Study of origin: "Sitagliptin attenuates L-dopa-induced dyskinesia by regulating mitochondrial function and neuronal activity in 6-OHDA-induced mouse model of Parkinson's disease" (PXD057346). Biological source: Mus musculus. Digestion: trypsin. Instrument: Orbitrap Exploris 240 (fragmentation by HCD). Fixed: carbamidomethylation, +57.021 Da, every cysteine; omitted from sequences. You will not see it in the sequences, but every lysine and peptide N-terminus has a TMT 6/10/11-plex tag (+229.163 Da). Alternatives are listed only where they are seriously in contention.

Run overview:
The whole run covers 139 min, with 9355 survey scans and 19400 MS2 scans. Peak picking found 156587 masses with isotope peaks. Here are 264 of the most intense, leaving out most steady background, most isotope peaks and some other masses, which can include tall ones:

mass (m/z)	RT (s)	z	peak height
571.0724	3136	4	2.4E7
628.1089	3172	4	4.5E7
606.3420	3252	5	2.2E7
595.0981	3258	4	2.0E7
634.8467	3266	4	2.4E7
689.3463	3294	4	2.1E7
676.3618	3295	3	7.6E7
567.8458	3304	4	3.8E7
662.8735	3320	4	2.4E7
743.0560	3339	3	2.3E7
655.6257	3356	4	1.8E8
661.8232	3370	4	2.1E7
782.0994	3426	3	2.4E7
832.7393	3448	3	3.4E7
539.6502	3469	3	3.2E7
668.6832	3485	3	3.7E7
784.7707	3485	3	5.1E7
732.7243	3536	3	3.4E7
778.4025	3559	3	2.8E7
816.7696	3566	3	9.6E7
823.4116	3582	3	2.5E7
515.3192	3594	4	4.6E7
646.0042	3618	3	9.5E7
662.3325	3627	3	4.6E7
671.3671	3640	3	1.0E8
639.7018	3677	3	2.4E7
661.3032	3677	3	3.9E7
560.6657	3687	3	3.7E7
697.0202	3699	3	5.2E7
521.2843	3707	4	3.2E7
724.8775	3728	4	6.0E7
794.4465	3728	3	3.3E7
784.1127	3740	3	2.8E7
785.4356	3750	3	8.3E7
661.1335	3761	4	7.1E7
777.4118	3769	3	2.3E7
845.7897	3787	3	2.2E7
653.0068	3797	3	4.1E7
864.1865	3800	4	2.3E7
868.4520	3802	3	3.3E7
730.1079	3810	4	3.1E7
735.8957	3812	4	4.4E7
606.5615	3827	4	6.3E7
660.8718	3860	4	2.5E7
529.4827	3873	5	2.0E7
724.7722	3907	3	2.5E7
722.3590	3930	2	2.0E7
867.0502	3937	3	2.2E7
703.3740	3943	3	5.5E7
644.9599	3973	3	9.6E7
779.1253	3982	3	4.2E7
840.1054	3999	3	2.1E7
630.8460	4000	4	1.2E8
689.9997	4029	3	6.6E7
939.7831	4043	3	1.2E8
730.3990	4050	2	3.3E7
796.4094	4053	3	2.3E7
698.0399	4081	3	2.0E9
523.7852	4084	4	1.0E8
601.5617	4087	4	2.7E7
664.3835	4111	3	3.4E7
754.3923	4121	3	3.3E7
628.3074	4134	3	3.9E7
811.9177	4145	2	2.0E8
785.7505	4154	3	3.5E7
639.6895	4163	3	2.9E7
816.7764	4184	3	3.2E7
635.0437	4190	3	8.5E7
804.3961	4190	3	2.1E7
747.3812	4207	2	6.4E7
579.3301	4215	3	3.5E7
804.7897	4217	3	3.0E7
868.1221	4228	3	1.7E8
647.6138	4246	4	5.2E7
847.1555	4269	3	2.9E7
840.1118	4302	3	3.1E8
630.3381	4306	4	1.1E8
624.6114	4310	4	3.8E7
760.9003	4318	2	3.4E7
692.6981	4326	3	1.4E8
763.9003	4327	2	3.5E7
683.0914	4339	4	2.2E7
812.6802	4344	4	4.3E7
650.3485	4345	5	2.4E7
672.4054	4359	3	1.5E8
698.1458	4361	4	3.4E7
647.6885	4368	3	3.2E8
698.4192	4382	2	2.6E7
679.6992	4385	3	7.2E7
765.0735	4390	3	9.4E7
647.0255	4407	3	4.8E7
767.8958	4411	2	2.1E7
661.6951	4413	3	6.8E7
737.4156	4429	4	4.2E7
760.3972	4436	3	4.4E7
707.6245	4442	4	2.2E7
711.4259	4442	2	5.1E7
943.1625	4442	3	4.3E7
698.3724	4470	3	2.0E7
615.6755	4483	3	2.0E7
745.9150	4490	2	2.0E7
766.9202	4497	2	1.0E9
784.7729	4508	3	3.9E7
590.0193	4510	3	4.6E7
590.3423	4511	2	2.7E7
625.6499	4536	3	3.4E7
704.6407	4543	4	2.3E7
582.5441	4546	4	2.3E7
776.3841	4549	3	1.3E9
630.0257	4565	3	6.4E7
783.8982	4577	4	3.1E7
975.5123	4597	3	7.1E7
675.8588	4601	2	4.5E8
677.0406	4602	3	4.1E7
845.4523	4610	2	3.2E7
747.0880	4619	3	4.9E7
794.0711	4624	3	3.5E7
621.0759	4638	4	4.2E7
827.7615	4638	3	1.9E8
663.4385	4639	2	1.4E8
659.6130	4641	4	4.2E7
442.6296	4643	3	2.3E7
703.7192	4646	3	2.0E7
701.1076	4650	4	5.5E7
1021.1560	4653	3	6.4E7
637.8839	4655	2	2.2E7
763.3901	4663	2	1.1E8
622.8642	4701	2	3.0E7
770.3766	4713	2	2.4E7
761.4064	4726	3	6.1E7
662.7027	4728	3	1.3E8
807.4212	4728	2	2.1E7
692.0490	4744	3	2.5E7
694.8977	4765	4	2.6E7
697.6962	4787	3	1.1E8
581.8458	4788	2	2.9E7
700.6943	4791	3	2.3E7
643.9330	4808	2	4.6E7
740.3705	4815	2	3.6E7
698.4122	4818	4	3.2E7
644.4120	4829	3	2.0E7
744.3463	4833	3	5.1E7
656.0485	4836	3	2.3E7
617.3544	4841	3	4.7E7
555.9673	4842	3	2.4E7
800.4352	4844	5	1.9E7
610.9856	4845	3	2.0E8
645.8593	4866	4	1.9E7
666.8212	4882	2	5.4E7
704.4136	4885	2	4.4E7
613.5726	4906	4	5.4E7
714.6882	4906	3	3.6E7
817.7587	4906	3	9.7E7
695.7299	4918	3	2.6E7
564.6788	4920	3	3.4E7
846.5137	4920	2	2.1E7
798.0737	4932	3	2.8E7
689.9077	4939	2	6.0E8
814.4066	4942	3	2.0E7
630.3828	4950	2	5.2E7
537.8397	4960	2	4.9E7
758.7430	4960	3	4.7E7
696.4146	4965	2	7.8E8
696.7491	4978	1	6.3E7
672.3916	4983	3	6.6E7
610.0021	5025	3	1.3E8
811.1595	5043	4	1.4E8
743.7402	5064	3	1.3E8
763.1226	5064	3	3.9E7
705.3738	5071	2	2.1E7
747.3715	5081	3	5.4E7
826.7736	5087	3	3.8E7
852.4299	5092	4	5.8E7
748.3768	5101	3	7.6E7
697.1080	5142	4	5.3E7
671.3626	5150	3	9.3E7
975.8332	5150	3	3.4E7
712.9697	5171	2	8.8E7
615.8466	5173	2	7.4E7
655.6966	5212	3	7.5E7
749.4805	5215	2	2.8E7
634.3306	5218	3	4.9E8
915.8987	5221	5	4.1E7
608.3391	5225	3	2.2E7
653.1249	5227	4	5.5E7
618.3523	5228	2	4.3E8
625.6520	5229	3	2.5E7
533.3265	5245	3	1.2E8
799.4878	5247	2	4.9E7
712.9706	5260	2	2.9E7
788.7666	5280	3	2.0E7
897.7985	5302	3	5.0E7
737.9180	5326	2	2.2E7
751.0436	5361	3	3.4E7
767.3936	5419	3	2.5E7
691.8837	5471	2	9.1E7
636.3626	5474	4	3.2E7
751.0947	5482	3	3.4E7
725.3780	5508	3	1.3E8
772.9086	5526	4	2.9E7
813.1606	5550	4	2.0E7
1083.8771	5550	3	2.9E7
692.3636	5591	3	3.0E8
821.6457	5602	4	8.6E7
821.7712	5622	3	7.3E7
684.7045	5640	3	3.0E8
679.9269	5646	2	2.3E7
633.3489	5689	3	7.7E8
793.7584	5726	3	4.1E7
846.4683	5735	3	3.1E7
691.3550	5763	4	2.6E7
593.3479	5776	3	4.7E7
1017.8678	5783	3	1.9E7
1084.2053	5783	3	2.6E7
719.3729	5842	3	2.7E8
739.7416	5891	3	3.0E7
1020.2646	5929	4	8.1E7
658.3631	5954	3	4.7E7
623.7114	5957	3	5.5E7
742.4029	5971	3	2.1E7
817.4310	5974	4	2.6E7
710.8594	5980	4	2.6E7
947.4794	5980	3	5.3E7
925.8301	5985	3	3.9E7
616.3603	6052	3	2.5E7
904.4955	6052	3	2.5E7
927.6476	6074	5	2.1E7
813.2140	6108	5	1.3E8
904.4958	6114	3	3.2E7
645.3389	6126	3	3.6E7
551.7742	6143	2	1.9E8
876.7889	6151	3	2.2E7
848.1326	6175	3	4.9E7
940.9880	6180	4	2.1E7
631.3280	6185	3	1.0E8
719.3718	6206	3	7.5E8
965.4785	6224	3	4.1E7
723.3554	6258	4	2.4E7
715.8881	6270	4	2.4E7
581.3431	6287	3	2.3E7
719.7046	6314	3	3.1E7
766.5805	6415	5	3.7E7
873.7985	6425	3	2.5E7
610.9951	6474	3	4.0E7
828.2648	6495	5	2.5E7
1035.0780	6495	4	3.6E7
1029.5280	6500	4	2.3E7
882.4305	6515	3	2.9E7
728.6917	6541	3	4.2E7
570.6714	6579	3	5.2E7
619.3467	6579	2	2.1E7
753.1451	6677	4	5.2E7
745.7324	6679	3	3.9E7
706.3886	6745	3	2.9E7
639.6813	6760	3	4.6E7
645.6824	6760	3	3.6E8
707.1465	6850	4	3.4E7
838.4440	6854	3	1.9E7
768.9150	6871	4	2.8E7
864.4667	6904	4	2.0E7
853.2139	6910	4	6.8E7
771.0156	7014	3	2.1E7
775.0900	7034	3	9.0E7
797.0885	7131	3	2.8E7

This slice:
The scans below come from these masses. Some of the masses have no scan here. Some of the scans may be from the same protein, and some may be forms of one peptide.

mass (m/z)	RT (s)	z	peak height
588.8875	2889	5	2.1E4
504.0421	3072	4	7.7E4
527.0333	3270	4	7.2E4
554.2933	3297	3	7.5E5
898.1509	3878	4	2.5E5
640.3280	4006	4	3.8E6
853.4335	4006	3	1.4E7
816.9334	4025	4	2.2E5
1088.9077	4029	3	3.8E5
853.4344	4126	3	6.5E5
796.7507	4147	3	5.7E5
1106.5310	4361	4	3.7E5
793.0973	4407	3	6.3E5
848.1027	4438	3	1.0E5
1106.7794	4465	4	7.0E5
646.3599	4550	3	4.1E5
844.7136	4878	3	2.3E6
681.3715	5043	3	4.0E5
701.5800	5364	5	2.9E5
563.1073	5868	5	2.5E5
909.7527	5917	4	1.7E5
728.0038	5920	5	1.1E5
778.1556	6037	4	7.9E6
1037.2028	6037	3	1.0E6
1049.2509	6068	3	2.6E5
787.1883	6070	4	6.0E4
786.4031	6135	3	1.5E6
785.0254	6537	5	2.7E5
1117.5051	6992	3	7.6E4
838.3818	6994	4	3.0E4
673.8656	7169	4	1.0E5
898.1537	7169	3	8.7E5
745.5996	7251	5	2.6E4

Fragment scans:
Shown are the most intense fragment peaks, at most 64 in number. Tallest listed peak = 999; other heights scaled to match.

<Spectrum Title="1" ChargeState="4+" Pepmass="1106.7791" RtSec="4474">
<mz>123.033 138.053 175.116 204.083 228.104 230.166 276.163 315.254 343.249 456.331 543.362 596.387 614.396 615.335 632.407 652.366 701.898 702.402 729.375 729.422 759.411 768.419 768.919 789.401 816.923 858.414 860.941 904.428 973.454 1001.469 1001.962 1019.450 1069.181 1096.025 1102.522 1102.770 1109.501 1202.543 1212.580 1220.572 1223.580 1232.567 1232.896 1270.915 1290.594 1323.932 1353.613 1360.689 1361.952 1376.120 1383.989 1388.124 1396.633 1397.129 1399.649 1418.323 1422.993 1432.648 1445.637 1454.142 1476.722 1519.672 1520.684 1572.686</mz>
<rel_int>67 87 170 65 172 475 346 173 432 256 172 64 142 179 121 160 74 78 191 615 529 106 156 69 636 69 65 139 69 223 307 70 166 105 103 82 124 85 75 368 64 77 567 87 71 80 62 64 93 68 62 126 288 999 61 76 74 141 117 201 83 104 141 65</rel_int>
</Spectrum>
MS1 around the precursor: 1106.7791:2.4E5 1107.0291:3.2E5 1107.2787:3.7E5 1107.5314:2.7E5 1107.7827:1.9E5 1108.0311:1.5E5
First choice: IISAN[+0.9840]GCKVDN[+0.9840]SSLTGESEPQTRSPDFTNENPLETR (99%)
Peak annotations: 816.923 is b11²⁺ | 729.422 is b5 | 759.411 is b10²⁺ | 230.166 is intact tag | 343.249 is b1 | 1220.572 is y10 | 276.163 is y2 | 1001.962 is y17²⁺ isotope | 1396.633 is y25²⁺ | 456.331 is b2 | 1001.469 is y17²⁺ | 1454.142 is y26²⁺ | 729.375 is y6 | 615.335 is y5 | 315.254 is a1 | 543.362 is b3 | 175.116 is y1 | 652.366 is b8²⁺ | 614.396 is b4 | 1520.684 is y13 isotope | 1432.648 is y12 | 1388.124 is y25-NH3²⁺ | 1109.501 is y19²⁺ | 1445.637 is y26-NH3²⁺ | 1519.672 is y13 | 1102.522 is parent-NH3⁴⁺ | 1270.915 is y32³⁺ | 1202.543 is y21²⁺ | 1102.770 is parent-NH3⁴⁺ isotope | 702.402 is b9²⁺ isotope | 1232.567 is y31³⁺ | 701.898 is b9²⁺ | 858.414 is y7 | 596.387 is b4-H2O

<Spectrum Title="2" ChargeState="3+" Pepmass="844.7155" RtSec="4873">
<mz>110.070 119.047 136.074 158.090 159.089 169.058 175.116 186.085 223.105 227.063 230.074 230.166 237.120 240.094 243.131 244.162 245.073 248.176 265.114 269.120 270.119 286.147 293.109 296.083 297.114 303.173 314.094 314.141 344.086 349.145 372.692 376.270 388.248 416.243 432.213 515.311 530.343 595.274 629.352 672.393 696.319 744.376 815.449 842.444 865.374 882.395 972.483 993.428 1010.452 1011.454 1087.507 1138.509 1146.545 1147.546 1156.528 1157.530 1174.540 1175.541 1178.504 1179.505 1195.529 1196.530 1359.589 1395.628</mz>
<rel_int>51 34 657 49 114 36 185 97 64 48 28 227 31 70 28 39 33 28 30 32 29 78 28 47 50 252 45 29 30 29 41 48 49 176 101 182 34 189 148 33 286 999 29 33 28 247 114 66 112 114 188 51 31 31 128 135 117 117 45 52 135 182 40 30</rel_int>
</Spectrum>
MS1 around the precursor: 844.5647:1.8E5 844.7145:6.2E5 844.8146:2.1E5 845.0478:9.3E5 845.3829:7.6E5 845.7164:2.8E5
First choice: WVNDVEDSYGQQWTYEQR (99%)
Peak annotations: 744.376 is b4 | 136.074 is immonium Y | 696.319 is y5 | 303.173 is y2 | 882.395 is y6 | 230.166 is intact tag | 595.274 is y4 | 1087.507 is b7 | 175.116 is y1 | 1196.530 is y9 isotope | 515.311 is b2 | 416.243 is b1 | 629.352 is b3 | 1195.529 is y9 | 1157.530 is b8-H2O isotope | 1156.528 is b8-H2O | 1175.541 is b8 isotope | 1174.540 is b8 | 972.483 is b6 | 159.089 is immonium W | 1011.454 is y7 isotope | 1010.452 is y7 | 432.213 is y3 | 186.085 is int GQ | 286.147 is y2-NH3 | 993.428 is y7-NH3 | 1179.505 is y9-NH3 isotope | 1138.509 is y8 | 158.090 is y1-NH3 | 388.248 is a1 | 227.063 is int ED-H2O | 1178.504 is y9-NH3 | 245.073 is int ED | 1147.546 is a8 isotope | 237.120 is int TY-CO | 1146.545 is a8 | 265.114 is int TY | 314.141 is int GQQ | 349.145 is int YGQ | 230.074 is int ND | 293.109 is int YE | 865.374 is y6-NH3

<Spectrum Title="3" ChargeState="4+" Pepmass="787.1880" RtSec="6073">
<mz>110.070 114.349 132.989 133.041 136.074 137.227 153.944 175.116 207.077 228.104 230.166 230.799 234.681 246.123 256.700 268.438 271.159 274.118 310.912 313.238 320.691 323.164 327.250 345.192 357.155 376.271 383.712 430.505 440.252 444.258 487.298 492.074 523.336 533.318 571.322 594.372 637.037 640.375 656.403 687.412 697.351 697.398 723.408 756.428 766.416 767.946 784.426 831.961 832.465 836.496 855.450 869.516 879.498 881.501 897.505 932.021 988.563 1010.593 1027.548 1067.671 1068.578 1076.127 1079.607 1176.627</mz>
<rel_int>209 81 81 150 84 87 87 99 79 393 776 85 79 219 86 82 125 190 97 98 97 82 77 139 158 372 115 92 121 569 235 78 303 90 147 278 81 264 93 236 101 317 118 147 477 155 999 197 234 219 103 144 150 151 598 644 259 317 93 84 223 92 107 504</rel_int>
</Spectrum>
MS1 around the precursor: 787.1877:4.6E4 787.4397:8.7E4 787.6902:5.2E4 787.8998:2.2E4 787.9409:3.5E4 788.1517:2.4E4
First choice: DVPVGSIICITVEKPQDIEAFK (99%)
Peak annotations: 784.426 is b6 | 230.166 is intact tag | 932.021 is y12²⁺ | 897.505 is b7 | 444.258 is b2 | 1176.627 is y8 | 766.416 is b6-H2O | 376.271 is y1 | 1010.593 is b8 | 697.398 is b5 | 523.336 is y2 | 594.372 is y3 | 640.375 is b4 | 988.563 is y13²⁺ | 687.412 is int TVEK | 487.298 is int EK | 832.465 is y10²⁺ isotope | 1068.578 is y14²⁺ | 246.123 is int IC-CO | 836.496 is y5 | 831.961 is y10²⁺ | 274.118 is int IC | 881.501 is y11²⁺ | 133.041 is immonium C(cam) | 879.498 is b7-H2O | 756.428 is a6 | 869.516 is a7 | 345.192 is b1 | 723.408 is y4

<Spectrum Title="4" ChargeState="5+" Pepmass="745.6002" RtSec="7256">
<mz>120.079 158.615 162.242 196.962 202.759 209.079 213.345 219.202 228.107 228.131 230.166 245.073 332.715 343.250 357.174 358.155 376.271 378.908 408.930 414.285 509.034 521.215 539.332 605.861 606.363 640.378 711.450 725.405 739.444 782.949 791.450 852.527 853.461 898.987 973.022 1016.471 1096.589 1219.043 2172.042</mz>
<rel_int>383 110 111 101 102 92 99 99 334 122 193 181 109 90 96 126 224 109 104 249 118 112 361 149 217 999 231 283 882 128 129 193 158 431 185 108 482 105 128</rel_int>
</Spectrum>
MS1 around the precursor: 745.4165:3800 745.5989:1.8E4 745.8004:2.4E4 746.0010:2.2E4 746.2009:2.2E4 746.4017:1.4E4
First choice: LAPEVLEDLVQNTEFSEQELKQWYK (99%)
Peak annotations: 640.378 is b4 | 739.444 is b5 | 1096.589 is b8 | 898.987 is y10²⁺ | 120.079 is immonium F | 539.332 is y2 | 725.405 is y3 | 414.285 is b2 | 711.450 is a5 | 376.271 is y1 | 606.363 is y5²⁺ isotope | 230.166 is intact tag | 852.527 is b6 | 245.073 is int ED | 853.461 is y4 | 605.861 is y5²⁺ | 358.155 is int LED | 228.131 is int VQ | 343.250 is b1

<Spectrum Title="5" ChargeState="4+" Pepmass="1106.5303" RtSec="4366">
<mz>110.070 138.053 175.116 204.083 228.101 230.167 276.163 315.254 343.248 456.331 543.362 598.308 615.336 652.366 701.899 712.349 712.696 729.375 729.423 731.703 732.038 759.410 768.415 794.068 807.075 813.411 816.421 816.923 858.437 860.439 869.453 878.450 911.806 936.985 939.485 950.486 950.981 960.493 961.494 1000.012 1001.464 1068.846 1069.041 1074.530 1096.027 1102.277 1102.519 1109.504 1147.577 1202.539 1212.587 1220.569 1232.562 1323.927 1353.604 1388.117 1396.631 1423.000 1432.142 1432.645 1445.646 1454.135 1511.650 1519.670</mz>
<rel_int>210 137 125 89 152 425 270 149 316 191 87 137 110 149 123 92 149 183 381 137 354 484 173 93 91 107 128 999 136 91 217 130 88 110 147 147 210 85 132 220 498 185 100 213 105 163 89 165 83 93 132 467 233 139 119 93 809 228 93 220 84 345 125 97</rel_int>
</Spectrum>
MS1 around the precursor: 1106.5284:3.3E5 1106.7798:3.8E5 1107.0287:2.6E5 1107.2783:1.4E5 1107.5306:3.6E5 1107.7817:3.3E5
Relative to scan 1, this peptide measures about 1.00 Da lighter. Shared peaks include scan 1's y6, y10, y12, y13, y17²⁺, y19²⁺, y21²⁺ and y25²⁺.
First choice: IISAN[+0.9840]GCKVDNSSLTGESEPQTRSPDFTNENPLETR (90%)
Peak annotations: 1396.631 is y25²⁺ | 1001.464 is y17²⁺ | 759.410 is b10²⁺ | 1220.569 is y10 | 230.167 is intact tag | 729.423 is b5 | 343.248 is b1 | 276.163 is y2 | 1432.645 is y12 | 456.331 is b2 | 729.375 is y6 | 1109.504 is y19²⁺ | 1102.277 is parent-NH3⁴⁺ | 315.254 is a1 | 652.366 is b8²⁺ | 598.308 is y5-NH3 | 175.116 is y1 | 701.899 is b9²⁺ | 615.336 is y5 | 1519.670 is y13 | 1202.539 is y21²⁺ | 1388.117 is y25-NH3²⁺ | 712.349 is y6-NH3 | 1102.519 is parent-NH3⁴⁺ isotope | 543.362 is b3

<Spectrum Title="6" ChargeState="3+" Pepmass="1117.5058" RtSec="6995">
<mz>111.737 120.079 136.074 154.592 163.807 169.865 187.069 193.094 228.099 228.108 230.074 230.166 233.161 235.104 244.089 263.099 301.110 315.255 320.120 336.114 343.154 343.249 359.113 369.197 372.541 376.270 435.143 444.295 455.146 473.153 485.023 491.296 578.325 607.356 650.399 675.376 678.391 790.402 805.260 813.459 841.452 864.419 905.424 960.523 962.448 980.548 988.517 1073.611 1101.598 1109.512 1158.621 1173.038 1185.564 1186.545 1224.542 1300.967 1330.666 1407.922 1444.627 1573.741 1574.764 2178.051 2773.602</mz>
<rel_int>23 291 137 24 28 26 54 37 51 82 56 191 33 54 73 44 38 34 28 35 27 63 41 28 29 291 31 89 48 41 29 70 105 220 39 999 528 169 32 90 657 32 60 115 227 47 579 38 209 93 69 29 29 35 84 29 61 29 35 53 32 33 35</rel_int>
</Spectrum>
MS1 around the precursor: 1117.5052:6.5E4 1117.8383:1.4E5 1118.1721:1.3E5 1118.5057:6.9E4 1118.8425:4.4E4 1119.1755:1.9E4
First choice: LTYAYFIGGDAGDAFDGYDFGDDPSDK (99%)
Peak annotations: 675.376 is y4 | 841.452 is b5 | 988.517 is b6 | 678.391 is b4 | 120.079 is immonium F | 376.270 is y1 | 962.448 is y7 | 607.356 is b3 | 1101.598 is b7 | 230.166 is intact tag | 790.402 is y5 | 136.074 is immonium Y | 960.523 is a6 | 578.325 is y3 | 1109.512 is y8 | 813.459 is a5 | 444.295 is b2 | 1224.542 is y9 | 244.089 is int GDA | 491.296 is y2 | 1158.621 is b8 | 343.249 is b1 | 1330.666 is b10 | 905.424 is y6 | 230.074 is int GGD | 235.104 is int YA | 187.069 is int DA | 1573.741 is b13 | 263.099 is int FD | 359.113 is int DAGD | 650.399 is a4 | 1073.611 is a7 | 301.110 is int GGDA | 1444.627 is y11 | 336.114 is int DGY | 315.255 is a1 | 435.143 is int DFGD | 320.120 is int FDG | 343.154 is int IGGD

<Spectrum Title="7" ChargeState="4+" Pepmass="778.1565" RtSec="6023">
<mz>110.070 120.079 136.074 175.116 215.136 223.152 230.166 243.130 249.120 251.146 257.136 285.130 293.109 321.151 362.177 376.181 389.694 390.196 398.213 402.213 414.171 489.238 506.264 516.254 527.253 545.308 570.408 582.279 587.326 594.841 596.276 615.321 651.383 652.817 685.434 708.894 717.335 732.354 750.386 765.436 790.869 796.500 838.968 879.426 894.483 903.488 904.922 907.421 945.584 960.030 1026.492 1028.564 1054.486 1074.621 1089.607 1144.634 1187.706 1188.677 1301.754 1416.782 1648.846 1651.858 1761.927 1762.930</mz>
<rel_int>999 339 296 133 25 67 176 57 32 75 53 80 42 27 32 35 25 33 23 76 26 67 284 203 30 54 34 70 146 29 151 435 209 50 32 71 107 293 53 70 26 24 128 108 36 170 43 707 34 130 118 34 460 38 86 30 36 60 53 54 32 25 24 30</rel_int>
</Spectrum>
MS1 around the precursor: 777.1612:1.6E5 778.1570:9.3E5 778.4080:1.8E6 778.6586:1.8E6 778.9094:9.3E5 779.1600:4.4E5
First choice: GDNVYEFHLEFLDLVKPEPAYR (99%)
Peak annotations: 110.070 is immonium H | 907.421 is b6 | 1054.486 is b7 | 615.321 is b4 | 120.079 is immonium F | 136.074 is immonium Y | 732.354 is y6 | 506.264 is y4 | 651.383 is y9²⁺ | 516.254 is b3 | 230.166 is intact tag | 903.488 is y13²⁺ | 596.276 is b8²⁺ | 587.326 is a4 | 175.116 is y1 | 960.030 is y14²⁺ | 838.968 is y12²⁺ | 1026.492 is a7 | 879.426 is a6 | 717.335 is b10²⁺ | 1089.607 is y7 | 285.130 is int FH | 402.213 is b2 | 251.146 is int HL | 708.894 is y10²⁺ | 765.436 is y11²⁺ | 223.152 is int HL-CO | 489.238 is y4-NH3 | 1188.677 is y8 | 243.130 is int LE | 545.308 is y7²⁺ | 1416.782 is y10 | 257.136 is int FH-CO | 1301.754 is y9 | 652.817 is b9²⁺ | 904.922 is b13²⁺ | 293.109 is int YE | 894.483 is y13-H2O²⁺ | 376.181 is int FLD | 1028.564 is y15²⁺ | 570.408 is int LVK | 390.196 is int LEF | 685.434 is int DLVK | 527.253 is int EFHL | 594.841 is y8²⁺ | 321.151 is y2-NH3 | 790.869 is b11²⁺ | 414.171 is int EFH | 215.136 is int LE-CO | 398.213 is int FHL

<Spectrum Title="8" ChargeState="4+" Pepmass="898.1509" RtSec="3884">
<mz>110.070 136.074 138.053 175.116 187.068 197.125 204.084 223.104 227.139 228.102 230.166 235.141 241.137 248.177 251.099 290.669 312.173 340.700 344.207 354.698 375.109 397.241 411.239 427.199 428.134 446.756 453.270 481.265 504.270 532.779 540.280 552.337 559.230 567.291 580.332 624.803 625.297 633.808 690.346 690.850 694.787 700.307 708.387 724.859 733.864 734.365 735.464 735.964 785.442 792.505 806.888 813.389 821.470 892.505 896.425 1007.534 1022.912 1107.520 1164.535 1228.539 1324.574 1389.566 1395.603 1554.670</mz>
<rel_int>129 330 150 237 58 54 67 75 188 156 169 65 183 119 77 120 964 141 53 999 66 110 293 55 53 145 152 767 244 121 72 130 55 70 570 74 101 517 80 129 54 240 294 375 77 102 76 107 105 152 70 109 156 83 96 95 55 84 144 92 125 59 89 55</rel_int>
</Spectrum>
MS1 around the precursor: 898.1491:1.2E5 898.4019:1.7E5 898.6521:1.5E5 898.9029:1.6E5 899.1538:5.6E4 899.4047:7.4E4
First choice: GGHVQLADGSDLSYVEDGTACGPNM[+15.9949]LCLDHR (99%)
Peak annotations: 354.698 is b5²⁺ | 312.173 is y2 | 481.265 is b3 | 580.332 is b4 | 633.808 is b11²⁺ | 724.859 is b13-H2O²⁺ | 136.074 is immonium Y | 708.387 is b5 | 411.239 is b6²⁺ | 504.270 is b8²⁺ | 700.307 is y5 | 175.116 is y1 | 241.137 is b3²⁺ | 230.166 is intact tag | 821.470 is b6 | 453.270 is a3 | 446.756 is b7²⁺ | 1164.535 is y10-CH4SO | 552.337 is a4 | 110.070 is immonium H | 690.850 is b12²⁺ isotope | 1324.574 is y11-CH4SO | 532.779 is b9²⁺ | 290.669 is b4²⁺ | 813.389 is y6 | 734.365 is b13²⁺ isotope | 625.297 is b11-NH3²⁺ | 896.425 is y7-CH4SO | 1007.534 is b8 | 1228.539 is y10 | 1395.603 is y12-CH4SO | 1107.520 is y9-CH4SO | 892.505 is b7 | 690.346 is b12²⁺ | 733.864 is b13²⁺ | 251.099 is int SY | 223.104 is int SY-CO | 624.803 is b11-H2O²⁺ | 540.280 is y4 | 806.888 is b14-NH3²⁺ | 567.291 is b10-H2O²⁺ | 375.109 is int DGSD | 187.068 is int AD | 427.199 is y3 | 694.787 is y11²⁺ | 344.207 is b2

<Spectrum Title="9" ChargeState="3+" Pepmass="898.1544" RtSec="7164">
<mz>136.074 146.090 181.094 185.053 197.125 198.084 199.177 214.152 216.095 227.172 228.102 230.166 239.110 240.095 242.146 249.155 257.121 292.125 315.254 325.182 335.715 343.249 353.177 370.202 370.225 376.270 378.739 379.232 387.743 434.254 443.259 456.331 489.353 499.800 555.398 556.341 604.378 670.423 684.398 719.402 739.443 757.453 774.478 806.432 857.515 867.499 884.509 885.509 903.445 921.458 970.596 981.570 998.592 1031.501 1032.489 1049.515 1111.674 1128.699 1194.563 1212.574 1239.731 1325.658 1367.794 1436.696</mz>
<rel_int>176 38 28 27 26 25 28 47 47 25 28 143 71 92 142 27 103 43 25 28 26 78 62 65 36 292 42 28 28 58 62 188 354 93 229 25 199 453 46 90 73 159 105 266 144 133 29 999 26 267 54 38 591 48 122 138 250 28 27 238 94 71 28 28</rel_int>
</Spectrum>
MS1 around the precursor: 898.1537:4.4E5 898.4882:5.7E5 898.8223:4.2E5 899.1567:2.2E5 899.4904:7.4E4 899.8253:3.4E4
First choice: LLVDSQLLQQLYQDSDDLK (99%)
Peak annotations: 885.509 is b6 | 998.592 is b7 | 670.423 is b4 | 489.353 is y2 | 376.270 is y1 | 921.458 is y6 | 806.432 is y5 | 1111.674 is b8 | 1212.574 is y8 | 555.398 is b3 | 604.378 is y3 | 456.331 is b2 | 136.074 is immonium Y | 757.453 is b5 | 857.515 is a6 | 230.166 is intact tag | 242.146 is int QL | 1049.515 is y7 | 867.499 is b6-H2O | 1032.489 is y7-NH3 | 257.121 is int QQ | 1239.731 is b9 | 719.402 is y4 | 343.249 is b1 | 739.443 is b5-H2O | 1325.658 is y9 | 370.202 is int LQQ | 970.596 is a7 | 1031.501 is y7-H2O | 216.095 is int SQ | 214.152 is int QL-CO | 292.125 is int YQ | 981.570 is b7-NH3 | 199.177 is int LL-CO | 1367.794 is b10 | 1436.696 is y10-NH3 | 1194.563 is y8-H2O | 903.445 is y6-H2O | 198.084 is int SQ-H2O | 315.254 is a1 | 227.172 is int LL

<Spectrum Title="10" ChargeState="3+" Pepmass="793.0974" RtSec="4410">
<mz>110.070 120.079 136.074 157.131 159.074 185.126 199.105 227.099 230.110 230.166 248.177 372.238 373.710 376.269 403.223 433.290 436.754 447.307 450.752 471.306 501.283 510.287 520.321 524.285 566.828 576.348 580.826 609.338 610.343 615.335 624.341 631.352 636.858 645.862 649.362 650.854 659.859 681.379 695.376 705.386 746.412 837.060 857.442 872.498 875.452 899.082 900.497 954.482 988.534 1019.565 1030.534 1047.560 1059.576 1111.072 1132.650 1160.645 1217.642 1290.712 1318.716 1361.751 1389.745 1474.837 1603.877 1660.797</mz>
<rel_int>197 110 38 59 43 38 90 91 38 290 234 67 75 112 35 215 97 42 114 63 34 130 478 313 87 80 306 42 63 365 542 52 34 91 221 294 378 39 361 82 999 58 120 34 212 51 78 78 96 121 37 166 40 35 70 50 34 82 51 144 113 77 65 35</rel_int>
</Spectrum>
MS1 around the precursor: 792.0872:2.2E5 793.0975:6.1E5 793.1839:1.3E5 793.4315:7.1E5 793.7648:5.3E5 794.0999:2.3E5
First choice: VREAQSFISAAIEPESGK (99%)
Peak annotations: 746.412 is y5 | 624.341 is b9²⁺ | 520.321 is y3 | 659.859 is b10²⁺ | 615.335 is b9-H2O²⁺ | 695.376 is b11²⁺ | 524.285 is b7²⁺ | 580.826 is b8²⁺ | 650.854 is b10-H2O²⁺ | 230.166 is intact tag | 649.362 is y4 | 433.290 is y2 | 875.452 is y6 | 1047.560 is b7 | 1361.751 is a11 | 1019.565 is a7 | 857.442 is y6-H2O | 450.752 is b6²⁺ | 1389.745 is b11 | 376.269 is y1 | 120.079 is immonium F | 988.534 is y7 | 227.099 is int EP | 199.105 is int EP-CO | 1290.712 is a10 | 900.497 is b6 | 373.710 is y5²⁺ | 1132.650 is a8 | 157.131 is int AI-CO | 631.352 is y4-H2O | 1318.716 is b10 | 1160.645 is b8 | 159.074 is int SA | 1059.576 is y8 | 230.110 is int SAA | 185.126 is int AI | 1030.534 is b7-NH3 | 1217.642 is y10 | 872.498 is a6

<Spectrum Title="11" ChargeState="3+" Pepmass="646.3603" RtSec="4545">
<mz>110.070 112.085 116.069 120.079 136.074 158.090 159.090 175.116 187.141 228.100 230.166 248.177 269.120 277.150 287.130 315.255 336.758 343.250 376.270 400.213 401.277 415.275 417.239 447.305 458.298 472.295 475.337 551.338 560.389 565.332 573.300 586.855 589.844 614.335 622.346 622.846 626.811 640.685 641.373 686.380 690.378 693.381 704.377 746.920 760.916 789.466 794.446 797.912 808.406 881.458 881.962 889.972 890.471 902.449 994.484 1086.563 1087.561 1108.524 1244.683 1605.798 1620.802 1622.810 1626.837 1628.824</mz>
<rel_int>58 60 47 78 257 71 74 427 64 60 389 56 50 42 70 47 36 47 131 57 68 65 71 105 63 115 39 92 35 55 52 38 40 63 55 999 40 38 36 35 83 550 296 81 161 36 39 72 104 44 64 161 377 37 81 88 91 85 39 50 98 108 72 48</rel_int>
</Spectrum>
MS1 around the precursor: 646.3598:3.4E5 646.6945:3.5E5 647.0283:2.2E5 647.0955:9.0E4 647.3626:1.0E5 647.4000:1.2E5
First choice: LKENWDYLLER (99%)
Peak annotations: 622.846 is b6²⁺ | 693.381 is y5 | 175.116 is y1 | 230.166 is intact tag | 704.377 is b7²⁺ | 136.074 is immonium Y | 760.916 is b8²⁺ | 472.295 is b4²⁺ | 808.406 is y6 | 1108.524 is y8 | 994.484 is y7 | 159.090 is immonium W | 797.912 is y10²⁺ | 158.090 is y1-NH3 | 417.239 is y3 | 287.130 is y2-NH3 | 415.275 is b3²⁺ | 614.335 is b6-NH3²⁺ | 112.085 is immonium R-NH3 | 400.213 is y3-NH3 | 565.332 is b5²⁺ | 315.255 is a1 | 343.250 is b1 | 277.150 is int YL | 1244.683 is b6 | 640.685 is parent-NH3³⁺

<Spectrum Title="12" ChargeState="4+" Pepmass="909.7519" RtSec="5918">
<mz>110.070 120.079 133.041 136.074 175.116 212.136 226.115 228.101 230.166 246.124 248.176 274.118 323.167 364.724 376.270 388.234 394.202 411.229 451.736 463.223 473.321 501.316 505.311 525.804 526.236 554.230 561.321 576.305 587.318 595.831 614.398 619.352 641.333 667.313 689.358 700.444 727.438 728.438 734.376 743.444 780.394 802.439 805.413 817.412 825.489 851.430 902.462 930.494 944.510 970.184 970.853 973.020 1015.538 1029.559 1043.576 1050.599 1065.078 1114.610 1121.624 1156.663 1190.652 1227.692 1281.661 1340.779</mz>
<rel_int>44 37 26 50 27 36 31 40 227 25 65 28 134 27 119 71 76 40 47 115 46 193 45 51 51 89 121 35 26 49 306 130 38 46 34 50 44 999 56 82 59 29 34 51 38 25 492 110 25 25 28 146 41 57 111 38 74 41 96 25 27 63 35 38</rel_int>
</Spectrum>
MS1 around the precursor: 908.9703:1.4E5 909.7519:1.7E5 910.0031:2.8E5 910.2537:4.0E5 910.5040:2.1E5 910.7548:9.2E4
First choice: SAIINPPQACILAIGASEDKLIPADNEK (99%)
Peak annotations: 728.438 is b5 | 902.462 is y6 | 614.398 is b4 | 230.166 is intact tag | 501.316 is b3 | 973.020 is y14²⁺ | 323.167 is int PPQ | 619.352 is y3 | 376.270 is y1 | 1121.624 is y17²⁺ | 554.230 is int PPQAC | 743.444 is y9²⁺ | 394.202 is y5-H2O²⁺ | 1065.078 is y16²⁺ | 388.234 is b2 | 1029.559 is y15²⁺ | 734.376 is y4 | 700.444 is a5 | 451.736 is y6²⁺ | 667.313 is int PPQACI | 473.321 is a3 | 505.311 is y2 | 1015.538 is y7 | 825.489 is b6 | 1050.599 is b8 | 1281.661 is b10 | 805.413 is y5 | 689.358 is int SEDK | 226.115 is int PQ | 274.118 is int CI | 133.041 is immonium C(cam) | 944.510 is y13²⁺ | 970.184 is y23³⁺ | 246.124 is int CI-CO

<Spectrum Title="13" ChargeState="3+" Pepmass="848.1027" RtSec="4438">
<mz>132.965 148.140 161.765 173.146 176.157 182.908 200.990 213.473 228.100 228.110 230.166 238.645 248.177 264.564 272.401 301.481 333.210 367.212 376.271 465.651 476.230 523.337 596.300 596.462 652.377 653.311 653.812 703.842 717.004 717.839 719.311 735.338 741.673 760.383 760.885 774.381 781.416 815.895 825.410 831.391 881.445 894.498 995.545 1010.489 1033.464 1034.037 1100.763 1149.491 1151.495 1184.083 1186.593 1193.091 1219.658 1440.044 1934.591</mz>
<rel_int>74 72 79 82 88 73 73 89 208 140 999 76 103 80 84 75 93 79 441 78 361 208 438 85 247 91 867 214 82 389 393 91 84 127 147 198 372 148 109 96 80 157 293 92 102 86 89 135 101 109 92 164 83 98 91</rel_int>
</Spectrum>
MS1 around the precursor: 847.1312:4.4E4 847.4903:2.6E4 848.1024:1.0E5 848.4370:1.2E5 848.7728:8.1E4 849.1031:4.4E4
First choice: MDQDKDDQITLEEFK (99%)
Peak annotations: 230.166 is intact tag | 653.812 is b7²⁺ | 376.271 is y1 | 596.300 is b6²⁺ | 719.311 is b4 | 717.839 is b8²⁺ | 781.416 is y4 | 476.230 is b2 | 995.545 is y6 | 652.377 is y3 | 523.337 is y2 | 774.381 is b9²⁺ | 894.498 is y5 | 815.895 is b10-H2O²⁺ | 333.210 is a1 | 1010.489 is b13²⁺ | 1034.037 is y13²⁺ | 1219.658 is y8-NH3 | 881.445 is b11²⁺

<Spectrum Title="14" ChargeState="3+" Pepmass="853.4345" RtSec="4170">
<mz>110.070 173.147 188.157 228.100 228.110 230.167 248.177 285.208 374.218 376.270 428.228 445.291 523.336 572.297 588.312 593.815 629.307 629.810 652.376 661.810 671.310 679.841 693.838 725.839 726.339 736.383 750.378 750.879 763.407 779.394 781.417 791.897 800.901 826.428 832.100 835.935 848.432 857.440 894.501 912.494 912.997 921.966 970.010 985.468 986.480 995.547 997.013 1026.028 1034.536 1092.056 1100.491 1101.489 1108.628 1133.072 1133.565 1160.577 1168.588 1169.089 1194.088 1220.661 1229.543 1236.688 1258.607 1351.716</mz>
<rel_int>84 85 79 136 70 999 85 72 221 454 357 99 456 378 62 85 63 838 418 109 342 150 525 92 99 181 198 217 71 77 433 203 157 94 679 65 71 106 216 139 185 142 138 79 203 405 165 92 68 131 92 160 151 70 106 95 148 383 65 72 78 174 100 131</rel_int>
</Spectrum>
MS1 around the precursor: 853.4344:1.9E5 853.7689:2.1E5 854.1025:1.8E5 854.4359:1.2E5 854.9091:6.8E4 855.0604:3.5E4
Against scan 13, this peptide measures about 16.00 Da heavier. Recurring here: scan 13's y1, y2, y3, y4, y5 and y6. Moved by the same mass, divided by the ion's charge: that scan's b7²⁺ to 661.810, b8²⁺ to 725.839.
First choice: M[+15.9949]DQDKDDQITLEEFK (99%)
Peak annotations: 230.167 is intact tag | 832.100 is parent-CH4SO³⁺ | 523.336 is y2 | 376.270 is y1 | 781.417 is y4 | 652.376 is y3 | 995.547 is y6 | 428.228 is b2-CH4SO | 671.310 is b4-CH4SO | 894.501 is y5 | 912.997 is y11²⁺ isotope | 1236.688 is y8 | 1108.628 is y7 | 912.494 is y11²⁺ | 970.010 is y12²⁺ | 1351.716 is y9 | 661.810 is b7²⁺ | 1258.607 is b7-CH4SO | 726.339 is b8²⁺ isotope | 725.839 is b8²⁺ | 763.407 is y4-H2O | 588.312 is int DKD

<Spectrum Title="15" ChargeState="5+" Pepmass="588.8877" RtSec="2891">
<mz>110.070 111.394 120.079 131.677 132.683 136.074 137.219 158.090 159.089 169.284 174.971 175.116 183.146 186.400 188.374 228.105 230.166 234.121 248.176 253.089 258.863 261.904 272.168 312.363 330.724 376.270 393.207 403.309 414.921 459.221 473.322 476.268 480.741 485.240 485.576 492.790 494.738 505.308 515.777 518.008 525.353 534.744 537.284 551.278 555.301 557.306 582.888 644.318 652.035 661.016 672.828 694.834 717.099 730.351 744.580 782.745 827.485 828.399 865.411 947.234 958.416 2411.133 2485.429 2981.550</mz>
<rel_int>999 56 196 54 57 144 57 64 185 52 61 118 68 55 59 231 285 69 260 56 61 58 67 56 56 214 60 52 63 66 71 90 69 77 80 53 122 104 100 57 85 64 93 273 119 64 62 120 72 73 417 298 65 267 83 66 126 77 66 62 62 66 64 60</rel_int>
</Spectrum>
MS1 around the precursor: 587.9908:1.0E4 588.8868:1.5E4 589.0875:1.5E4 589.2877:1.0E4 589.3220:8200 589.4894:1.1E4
First choice: DRQCQALWGHAAADRFCYEK (90%)
Peak annotations: 110.070 is immonium H | 672.828 is b9²⁺ | 694.834 is y9²⁺ | 230.166 is intact tag | 551.278 is b7²⁺ | 730.351 is y10²⁺ | 376.270 is y1 | 120.079 is immonium F | 159.089 is immonium W | 136.074 is immonium Y | 494.738 is b6²⁺ | 644.318 is b8²⁺ | 505.308 is y2 | 828.399 is y4 | 459.221 is b5²⁺

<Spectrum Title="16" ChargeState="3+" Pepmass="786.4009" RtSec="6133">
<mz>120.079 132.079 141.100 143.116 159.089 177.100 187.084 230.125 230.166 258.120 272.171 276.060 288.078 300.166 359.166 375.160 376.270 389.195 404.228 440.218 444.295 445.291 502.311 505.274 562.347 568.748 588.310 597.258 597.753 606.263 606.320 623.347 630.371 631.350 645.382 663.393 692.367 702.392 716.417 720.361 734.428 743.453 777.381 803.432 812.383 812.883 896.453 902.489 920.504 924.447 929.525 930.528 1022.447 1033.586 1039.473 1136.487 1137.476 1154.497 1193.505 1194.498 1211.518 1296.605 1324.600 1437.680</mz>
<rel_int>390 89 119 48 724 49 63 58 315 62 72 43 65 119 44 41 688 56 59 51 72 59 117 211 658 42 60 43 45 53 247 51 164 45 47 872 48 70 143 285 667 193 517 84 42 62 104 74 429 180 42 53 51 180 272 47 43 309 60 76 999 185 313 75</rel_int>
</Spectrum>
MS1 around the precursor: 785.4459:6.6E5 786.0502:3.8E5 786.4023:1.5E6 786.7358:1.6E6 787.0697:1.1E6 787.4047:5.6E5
First choice: SSTTNGFDDGIIWATWK (99%)
Peak annotations: 1211.518 is b10 | 663.393 is y3 | 159.089 is immonium W | 376.270 is y1 | 734.428 is y4 | 562.347 is y2 | 777.381 is b6 | 920.504 is y5 | 120.079 is immonium F | 230.166 is intact tag | 1324.600 is b11 | 1154.497 is b9 | 720.361 is b5 | 1039.473 is b8 | 606.320 is b4 | 505.274 is b3 | 1296.605 is a11 | 924.447 is b7 | 1033.586 is y6 | 716.417 is y4-H2O | 300.166 is int IW | 896.453 is a7 | 1194.498 is b10-NH3 | 1437.680 is b12 | 902.489 is y5-H2O | 272.171 is int IW-CO | 288.078 is int DDG | 258.120 is int WA | 1193.505 is b10-H2O | 588.310 is b4-H2O | 404.228 is b2 | 230.125 is int WA-CO | 1022.447 is b8-NH3 | 692.367 is a5 | 645.382 is y3-H2O | 1136.487 is b9-H2O | 359.166 is int WAT | 1137.476 is b9-NH3

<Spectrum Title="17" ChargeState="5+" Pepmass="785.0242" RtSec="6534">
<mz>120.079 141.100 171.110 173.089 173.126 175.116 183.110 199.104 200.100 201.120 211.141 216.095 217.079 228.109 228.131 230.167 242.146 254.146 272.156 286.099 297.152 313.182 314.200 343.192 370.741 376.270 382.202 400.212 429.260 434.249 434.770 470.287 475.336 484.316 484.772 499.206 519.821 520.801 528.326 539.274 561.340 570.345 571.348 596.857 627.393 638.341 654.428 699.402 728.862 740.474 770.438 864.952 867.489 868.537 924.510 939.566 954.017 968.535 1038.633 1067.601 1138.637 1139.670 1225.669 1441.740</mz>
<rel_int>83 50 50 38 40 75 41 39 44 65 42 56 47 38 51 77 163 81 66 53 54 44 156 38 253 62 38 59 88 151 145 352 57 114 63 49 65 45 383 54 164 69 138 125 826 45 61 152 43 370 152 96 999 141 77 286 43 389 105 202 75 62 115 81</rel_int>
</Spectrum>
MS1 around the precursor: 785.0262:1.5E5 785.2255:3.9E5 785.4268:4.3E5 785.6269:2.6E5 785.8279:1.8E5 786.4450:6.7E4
First choice: AQVVLQAVTAVQTANTPLSGTTVSESAVTPAQSPVLR (99%)
Peak annotations: 867.489 is y8 | 627.393 is b4 | 968.535 is y9 | 528.326 is b3 | 740.474 is b5 | 939.566 is b7 | 1067.601 is y10 | 242.146 is int LQ | 699.402 is y6 | 770.438 is y7 | 434.249 is y8²⁺ | 868.537 is b6 | 571.348 is y5 | 1225.669 is y12 | 484.316 is y4 | 1038.633 is b8 | 429.260 is b2 | 254.146 is int AVT-H2O | 1441.740 is y14 | 230.167 is intact tag | 175.116 is y1 | 1138.637 is y11 | 272.156 is int AVT | 201.120 is int VT | 484.772 is y9²⁺ | 1139.670 is b9 | 400.212 is int QAVT | 216.095 is int NT | 297.152 is int PAQ | 228.131 is int QV | 171.110 is int AV | 217.079 is int SE | 200.100 is int QA | 313.182 is int LQA | 211.141 is int PL | 183.110 is int VT-H2O | 173.126 is int VT-CO | 199.104 is int TP | 173.089 is int TA | 343.192 is int AVTA

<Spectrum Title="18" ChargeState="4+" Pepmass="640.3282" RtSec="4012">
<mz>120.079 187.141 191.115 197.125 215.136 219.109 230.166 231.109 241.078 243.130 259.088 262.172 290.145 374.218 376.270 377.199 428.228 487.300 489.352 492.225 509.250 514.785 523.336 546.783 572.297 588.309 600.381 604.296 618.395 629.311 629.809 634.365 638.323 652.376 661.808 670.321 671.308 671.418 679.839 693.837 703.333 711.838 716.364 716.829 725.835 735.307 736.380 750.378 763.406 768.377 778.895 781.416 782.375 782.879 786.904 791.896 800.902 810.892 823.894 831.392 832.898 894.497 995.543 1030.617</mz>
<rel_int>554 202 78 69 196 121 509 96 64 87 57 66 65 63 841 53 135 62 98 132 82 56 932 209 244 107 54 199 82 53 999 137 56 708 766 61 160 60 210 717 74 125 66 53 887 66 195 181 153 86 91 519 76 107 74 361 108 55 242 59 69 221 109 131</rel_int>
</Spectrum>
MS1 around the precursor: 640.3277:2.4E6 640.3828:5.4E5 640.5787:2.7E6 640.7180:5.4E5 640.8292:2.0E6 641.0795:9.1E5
The same neutral mass as scan 14, in a different charge state, but 3 min earlier. Shared peaks include that scan's b7²⁺, b8²⁺, y1, y2, y3, y4, y5 and y6.
First choice: M[+15.9949]DQDKDDQITLEEFK (99%)
Peak annotations: 523.336 is y2 | 725.835 is b8²⁺ | 376.270 is y1 | 661.808 is b7²⁺ | 652.376 is y3 | 120.079 is immonium F | 781.416 is y4 | 230.166 is intact tag | 823.894 is b10-H2O²⁺ | 894.497 is y5 | 546.783 is b5²⁺ | 187.141 is int IT-CO | 604.296 is b6²⁺ | 215.136 is int IT | 671.308 is b4-CH4SO | 763.406 is y4-H2O | 634.365 is y3-H2O | 428.228 is b2-CH4SO | 492.225 is b2 | 995.543 is y6 | 588.309 is int DKD | 782.879 is b9²⁺ isotope | 243.130 is int LE | 782.375 is b9²⁺ | 703.333 is int DKDD | 197.125 is int IT-H2O | 832.898 is b10²⁺ | 262.172 is y2²⁺ | 716.364 is int DQDK | 735.307 is b4 | 241.078 is int EE-H2O | 259.088 is int EE | 716.829 is b8-H2O²⁺ | 377.199 is b1

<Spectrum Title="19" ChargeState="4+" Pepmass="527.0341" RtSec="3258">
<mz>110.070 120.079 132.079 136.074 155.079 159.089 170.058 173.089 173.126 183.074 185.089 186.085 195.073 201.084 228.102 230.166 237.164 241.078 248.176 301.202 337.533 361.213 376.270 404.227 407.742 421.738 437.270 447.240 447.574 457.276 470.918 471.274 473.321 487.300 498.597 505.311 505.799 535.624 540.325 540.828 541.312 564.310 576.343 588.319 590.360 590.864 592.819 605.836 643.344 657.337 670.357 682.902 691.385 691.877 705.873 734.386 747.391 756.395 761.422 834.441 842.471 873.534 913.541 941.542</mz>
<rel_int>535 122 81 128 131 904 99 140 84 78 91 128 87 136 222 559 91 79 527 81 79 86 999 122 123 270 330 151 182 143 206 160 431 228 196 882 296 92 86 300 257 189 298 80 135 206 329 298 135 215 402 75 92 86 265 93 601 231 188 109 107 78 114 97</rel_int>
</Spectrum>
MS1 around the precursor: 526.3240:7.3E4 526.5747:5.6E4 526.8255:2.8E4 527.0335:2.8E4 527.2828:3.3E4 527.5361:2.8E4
First choice: RHGVYVWGETWEK (99%)
Peak annotations: 376.270 is y1 | 159.089 is immonium W | 505.311 is y2 | 230.166 is intact tag | 110.070 is immonium H | 592.819 is b8²⁺ | 421.738 is b5²⁺ | 487.300 is y2-H2O | 657.337 is b9²⁺ | 564.310 is b7²⁺ | 471.274 is b6²⁺ | 136.074 is immonium Y | 913.541 is a6 | 842.471 is b5 | 941.542 is b6 | 691.385 is y3

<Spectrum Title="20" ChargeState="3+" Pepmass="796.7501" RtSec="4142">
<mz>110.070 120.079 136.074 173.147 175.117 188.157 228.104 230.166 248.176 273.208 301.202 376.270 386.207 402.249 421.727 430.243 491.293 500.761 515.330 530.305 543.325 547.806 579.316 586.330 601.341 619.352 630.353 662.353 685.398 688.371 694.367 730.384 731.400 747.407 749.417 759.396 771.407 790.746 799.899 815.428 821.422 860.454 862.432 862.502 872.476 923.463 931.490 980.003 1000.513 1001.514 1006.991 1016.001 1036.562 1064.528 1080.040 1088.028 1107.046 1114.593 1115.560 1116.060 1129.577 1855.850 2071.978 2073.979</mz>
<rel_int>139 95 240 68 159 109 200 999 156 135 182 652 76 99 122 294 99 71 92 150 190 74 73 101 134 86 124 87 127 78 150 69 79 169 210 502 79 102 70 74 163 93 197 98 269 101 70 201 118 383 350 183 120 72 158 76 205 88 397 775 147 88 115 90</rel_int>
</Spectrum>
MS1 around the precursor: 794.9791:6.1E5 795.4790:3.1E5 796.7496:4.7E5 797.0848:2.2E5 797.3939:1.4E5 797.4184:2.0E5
First choice: AELSELEQQIRDQQDK (99%)
Peak annotations: 230.166 is intact tag | 376.270 is y1 | 759.396 is b5 | 1001.514 is y6-NH3 | 1006.991 is b15²⁺ | 430.243 is b2 | 872.476 is b6 | 980.003 is y14²⁺ | 862.432 is y5 | 543.325 is b3 | 301.202 is b1 | 747.407 is y4 | 821.422 is b12²⁺ | 694.367 is y9²⁺ | 1129.577 is b8 | 273.208 is a1 | 601.341 is y3-H2O | 630.353 is b4 | 1000.513 is y6-H2O | 790.746 is parent-H2O³⁺ | 923.463 is y13²⁺ | 491.293 is y2 | 402.249 is a2 | 515.330 is a3 | 1114.593 is y7-NH3 | 619.352 is y3 | 731.400 is a5 | 815.428 is y11²⁺ | 500.761 is y6-H2O²⁺ | 730.384 is y4-NH3

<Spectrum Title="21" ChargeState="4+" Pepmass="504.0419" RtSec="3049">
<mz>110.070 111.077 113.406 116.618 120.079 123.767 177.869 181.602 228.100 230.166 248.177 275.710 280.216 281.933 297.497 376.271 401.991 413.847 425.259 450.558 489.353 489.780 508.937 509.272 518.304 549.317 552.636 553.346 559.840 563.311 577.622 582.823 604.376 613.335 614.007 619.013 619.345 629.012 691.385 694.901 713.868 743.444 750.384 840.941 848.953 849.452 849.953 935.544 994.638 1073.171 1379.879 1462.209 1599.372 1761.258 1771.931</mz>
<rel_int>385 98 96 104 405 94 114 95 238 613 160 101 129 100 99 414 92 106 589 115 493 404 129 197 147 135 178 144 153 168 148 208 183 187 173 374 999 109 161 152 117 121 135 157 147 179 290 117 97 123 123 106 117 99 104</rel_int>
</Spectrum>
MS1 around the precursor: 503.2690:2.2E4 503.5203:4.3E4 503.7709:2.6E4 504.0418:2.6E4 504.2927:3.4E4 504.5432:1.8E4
First choice: KFDEFQRDLK (99%)
Peak annotations: 230.166 is intact tag | 425.259 is b3²⁺ | 489.353 is y2 | 376.271 is y1 | 120.079 is immonium F | 489.780 is b4²⁺ | 582.823 is y7²⁺ | 509.272 is b8³⁺ isotope | 604.376 is y3 | 563.311 is b5²⁺ | 518.304 is y6²⁺ | 508.937 is b8³⁺ | 743.444 is y4-NH3 | 713.868 is y9²⁺

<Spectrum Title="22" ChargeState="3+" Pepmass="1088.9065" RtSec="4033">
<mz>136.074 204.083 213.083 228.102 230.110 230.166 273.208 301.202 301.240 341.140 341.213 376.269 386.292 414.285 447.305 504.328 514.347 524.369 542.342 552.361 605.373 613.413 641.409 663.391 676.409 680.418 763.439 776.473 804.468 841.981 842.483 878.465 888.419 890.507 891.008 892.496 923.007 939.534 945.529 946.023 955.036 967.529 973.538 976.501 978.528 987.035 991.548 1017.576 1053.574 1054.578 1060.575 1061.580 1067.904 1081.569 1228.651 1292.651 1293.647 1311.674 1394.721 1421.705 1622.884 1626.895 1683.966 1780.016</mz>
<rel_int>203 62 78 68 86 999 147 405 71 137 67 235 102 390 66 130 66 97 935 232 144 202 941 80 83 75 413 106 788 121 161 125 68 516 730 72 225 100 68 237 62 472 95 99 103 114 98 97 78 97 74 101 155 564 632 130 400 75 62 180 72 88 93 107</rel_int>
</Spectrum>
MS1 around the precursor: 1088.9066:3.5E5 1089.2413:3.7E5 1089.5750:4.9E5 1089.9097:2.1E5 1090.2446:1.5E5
First choice: AIQVYYNPDQPPKPGM[+15.9949]IDSATQK (99%)
Peak annotations: 230.166 is intact tag | 641.409 is b4 | 542.342 is b3 | 804.468 is b5 | 1228.651 is y10-CH4SO | 1081.569 is b7 | 967.529 is b6 | 763.439 is y5 | 301.202 is b1 | 1293.647 is b9 | 414.285 is b2 | 376.269 is y1 | 552.361 is int PPK | 136.074 is immonium Y | 613.413 is a4 | 1421.705 is b10 | 273.208 is a1 | 605.373 is y3 | 341.140 is int PDQ | 1292.651 is y10 | 504.328 is y2 | 878.465 is y6 | 987.035 is b13²⁺ | 1780.016 is y13-CH4SO | 776.473 is a5 | 978.528 is b13-NH3²⁺ | 386.292 is a2 | 939.534 is a6 | 991.548 is y7 | 1054.578 is a7 isotope | 973.538 is y7-H2O | 230.110 is int TQ | 676.409 is y4 | 213.083 is int PD | 1053.574 is a7 | 680.418 is int QPPK | 892.496 is int PDQPPK | 341.213 is int IQV | 514.347 is a3

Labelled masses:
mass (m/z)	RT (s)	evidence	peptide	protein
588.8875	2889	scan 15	DRQCQALWGHAAADRFCYEK	Adam11
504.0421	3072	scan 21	KFDEFQRDLK	Spta1
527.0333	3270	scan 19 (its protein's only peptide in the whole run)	RHGVYVWGETWEK	Apip (rests on one peptide)
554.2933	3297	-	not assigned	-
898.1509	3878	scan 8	GGHVQLADGSDLSYVEDGTACGPNM[+15.9949]LCLDHR	Adam11
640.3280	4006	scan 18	M[+15.9949]DQDKDDQITLEEFK	Hpcal4
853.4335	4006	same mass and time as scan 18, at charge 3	M[+15.9949]DQDKDDQITLEEFK	Hpcal4
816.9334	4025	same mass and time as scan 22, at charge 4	AIQVYYNPDQPPKPGM[+15.9949]IDSATQK	Fgg
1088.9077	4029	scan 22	AIQVYYNPDQPPKPGM[+15.9949]IDSATQK	Fgg
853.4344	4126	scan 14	M[+15.9949]DQDKDDQITLEEFK	Hpcal4
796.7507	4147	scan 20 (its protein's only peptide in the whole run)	AELSELEQQIRDQQDK	Traf3ip1 (rests on one peptide)
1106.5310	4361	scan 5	IISAN[+0.9840]GCKVDNSSLTGESEPQTRSPDFTNENPLETR	Atp1a1
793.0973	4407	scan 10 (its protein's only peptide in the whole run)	VREAQSFISAAIEPESGK	Srek1 (rests on one peptide)
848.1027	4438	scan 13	MDQDKDDQITLEEFK	Hpcal4
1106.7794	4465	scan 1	IISAN[+0.9840]GCKVDN[+0.9840]SSLTGESEPQTRSPDFTNENPLETR	Atp1a1
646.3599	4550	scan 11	LKENWDYLLER	Spta1
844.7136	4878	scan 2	WVNDVEDSYGQQWTYEQR	Atp1a1
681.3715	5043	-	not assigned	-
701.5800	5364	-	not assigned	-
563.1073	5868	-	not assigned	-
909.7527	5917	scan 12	SAIINPPQACILAIGASEDKLIPADNEK	Dlat
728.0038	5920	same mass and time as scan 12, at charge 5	SAIINPPQACILAIGASEDKLIPADNEK	Dlat
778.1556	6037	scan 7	GDNVYEFHLEFLDLVKPEPAYR	Hacd3
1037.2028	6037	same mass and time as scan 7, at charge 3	GDNVYEFHLEFLDLVKPEPAYR	Hacd3
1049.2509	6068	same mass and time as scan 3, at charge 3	DVPVGSIICITVEKPQDIEAFK	Dlat
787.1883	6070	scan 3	DVPVGSIICITVEKPQDIEAFK	Dlat
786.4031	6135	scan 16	SSTTNGFDDGIIWATWK	Fgg
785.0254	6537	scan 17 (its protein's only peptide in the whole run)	AQVVLQAVTAVQTANTPLSGTTVSESAVTPAQSPVLR	Ptbp2 (rests on one peptide)
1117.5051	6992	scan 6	LTYAYFIGGDAGDAFDGYDFGDDPSDK	Fgg
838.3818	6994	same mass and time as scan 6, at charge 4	LTYAYFIGGDAGDAFDGYDFGDDPSDK	Fgg
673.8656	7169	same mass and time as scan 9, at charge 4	LLVDSQLLQQLYQDSDDLK	Spta1
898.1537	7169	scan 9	LLVDSQLLQQLYQDSDDLK	Spta1
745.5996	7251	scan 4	LAPEVLEDLVQNTEFSEQELKQWYK	Hpcal4

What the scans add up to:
- Scans 1, 2 and 5: 2 peptides of Sodium/potassium-transporting ATPase subunit alpha-1 (Atp1a1, Q8VDN2). These scans cover residues 205-240 and 894-911 of its 1023 residues.
- Scans 3 and 12: 2 peptides of Dihydrolipoyllysine-residue acetyltransferase component of pyruvate dehydrogenase complex, mitochondrial (Dlat, Q8BMF4). These scans cover residues 155-176 and 572-599 of its 642 residues.
- Scans 4, 13, 14 and 18: 2 peptides of Hippocalcin-like protein 4 (Hpcal4, Q8BGZ1). These scans cover residues 8-32 and 158-172 of its 191 residues.
- Scans 6, 16 and 22: 3 peptides of Fibrinogen gamma chain (Fgg, Q8VCM7). These scans cover residues 88-110, 301-327 and 382-398 of its 436 residues.
- Scans 8 and 15: 2 peptides of Disintegrin and metalloproteinase domain-containing protein 11 (Adam11, Q9R1V4). These scans cover residues 555-574 and 639-669 of its 773 residues.
- Scans 9, 11 and 21: 3 peptides of Spectrin alpha chain, erythrocytic 1 (Spta1, P08032). These scans cover residues 575-593, 1117-1126 and 1583-1593 of its 2415 residues.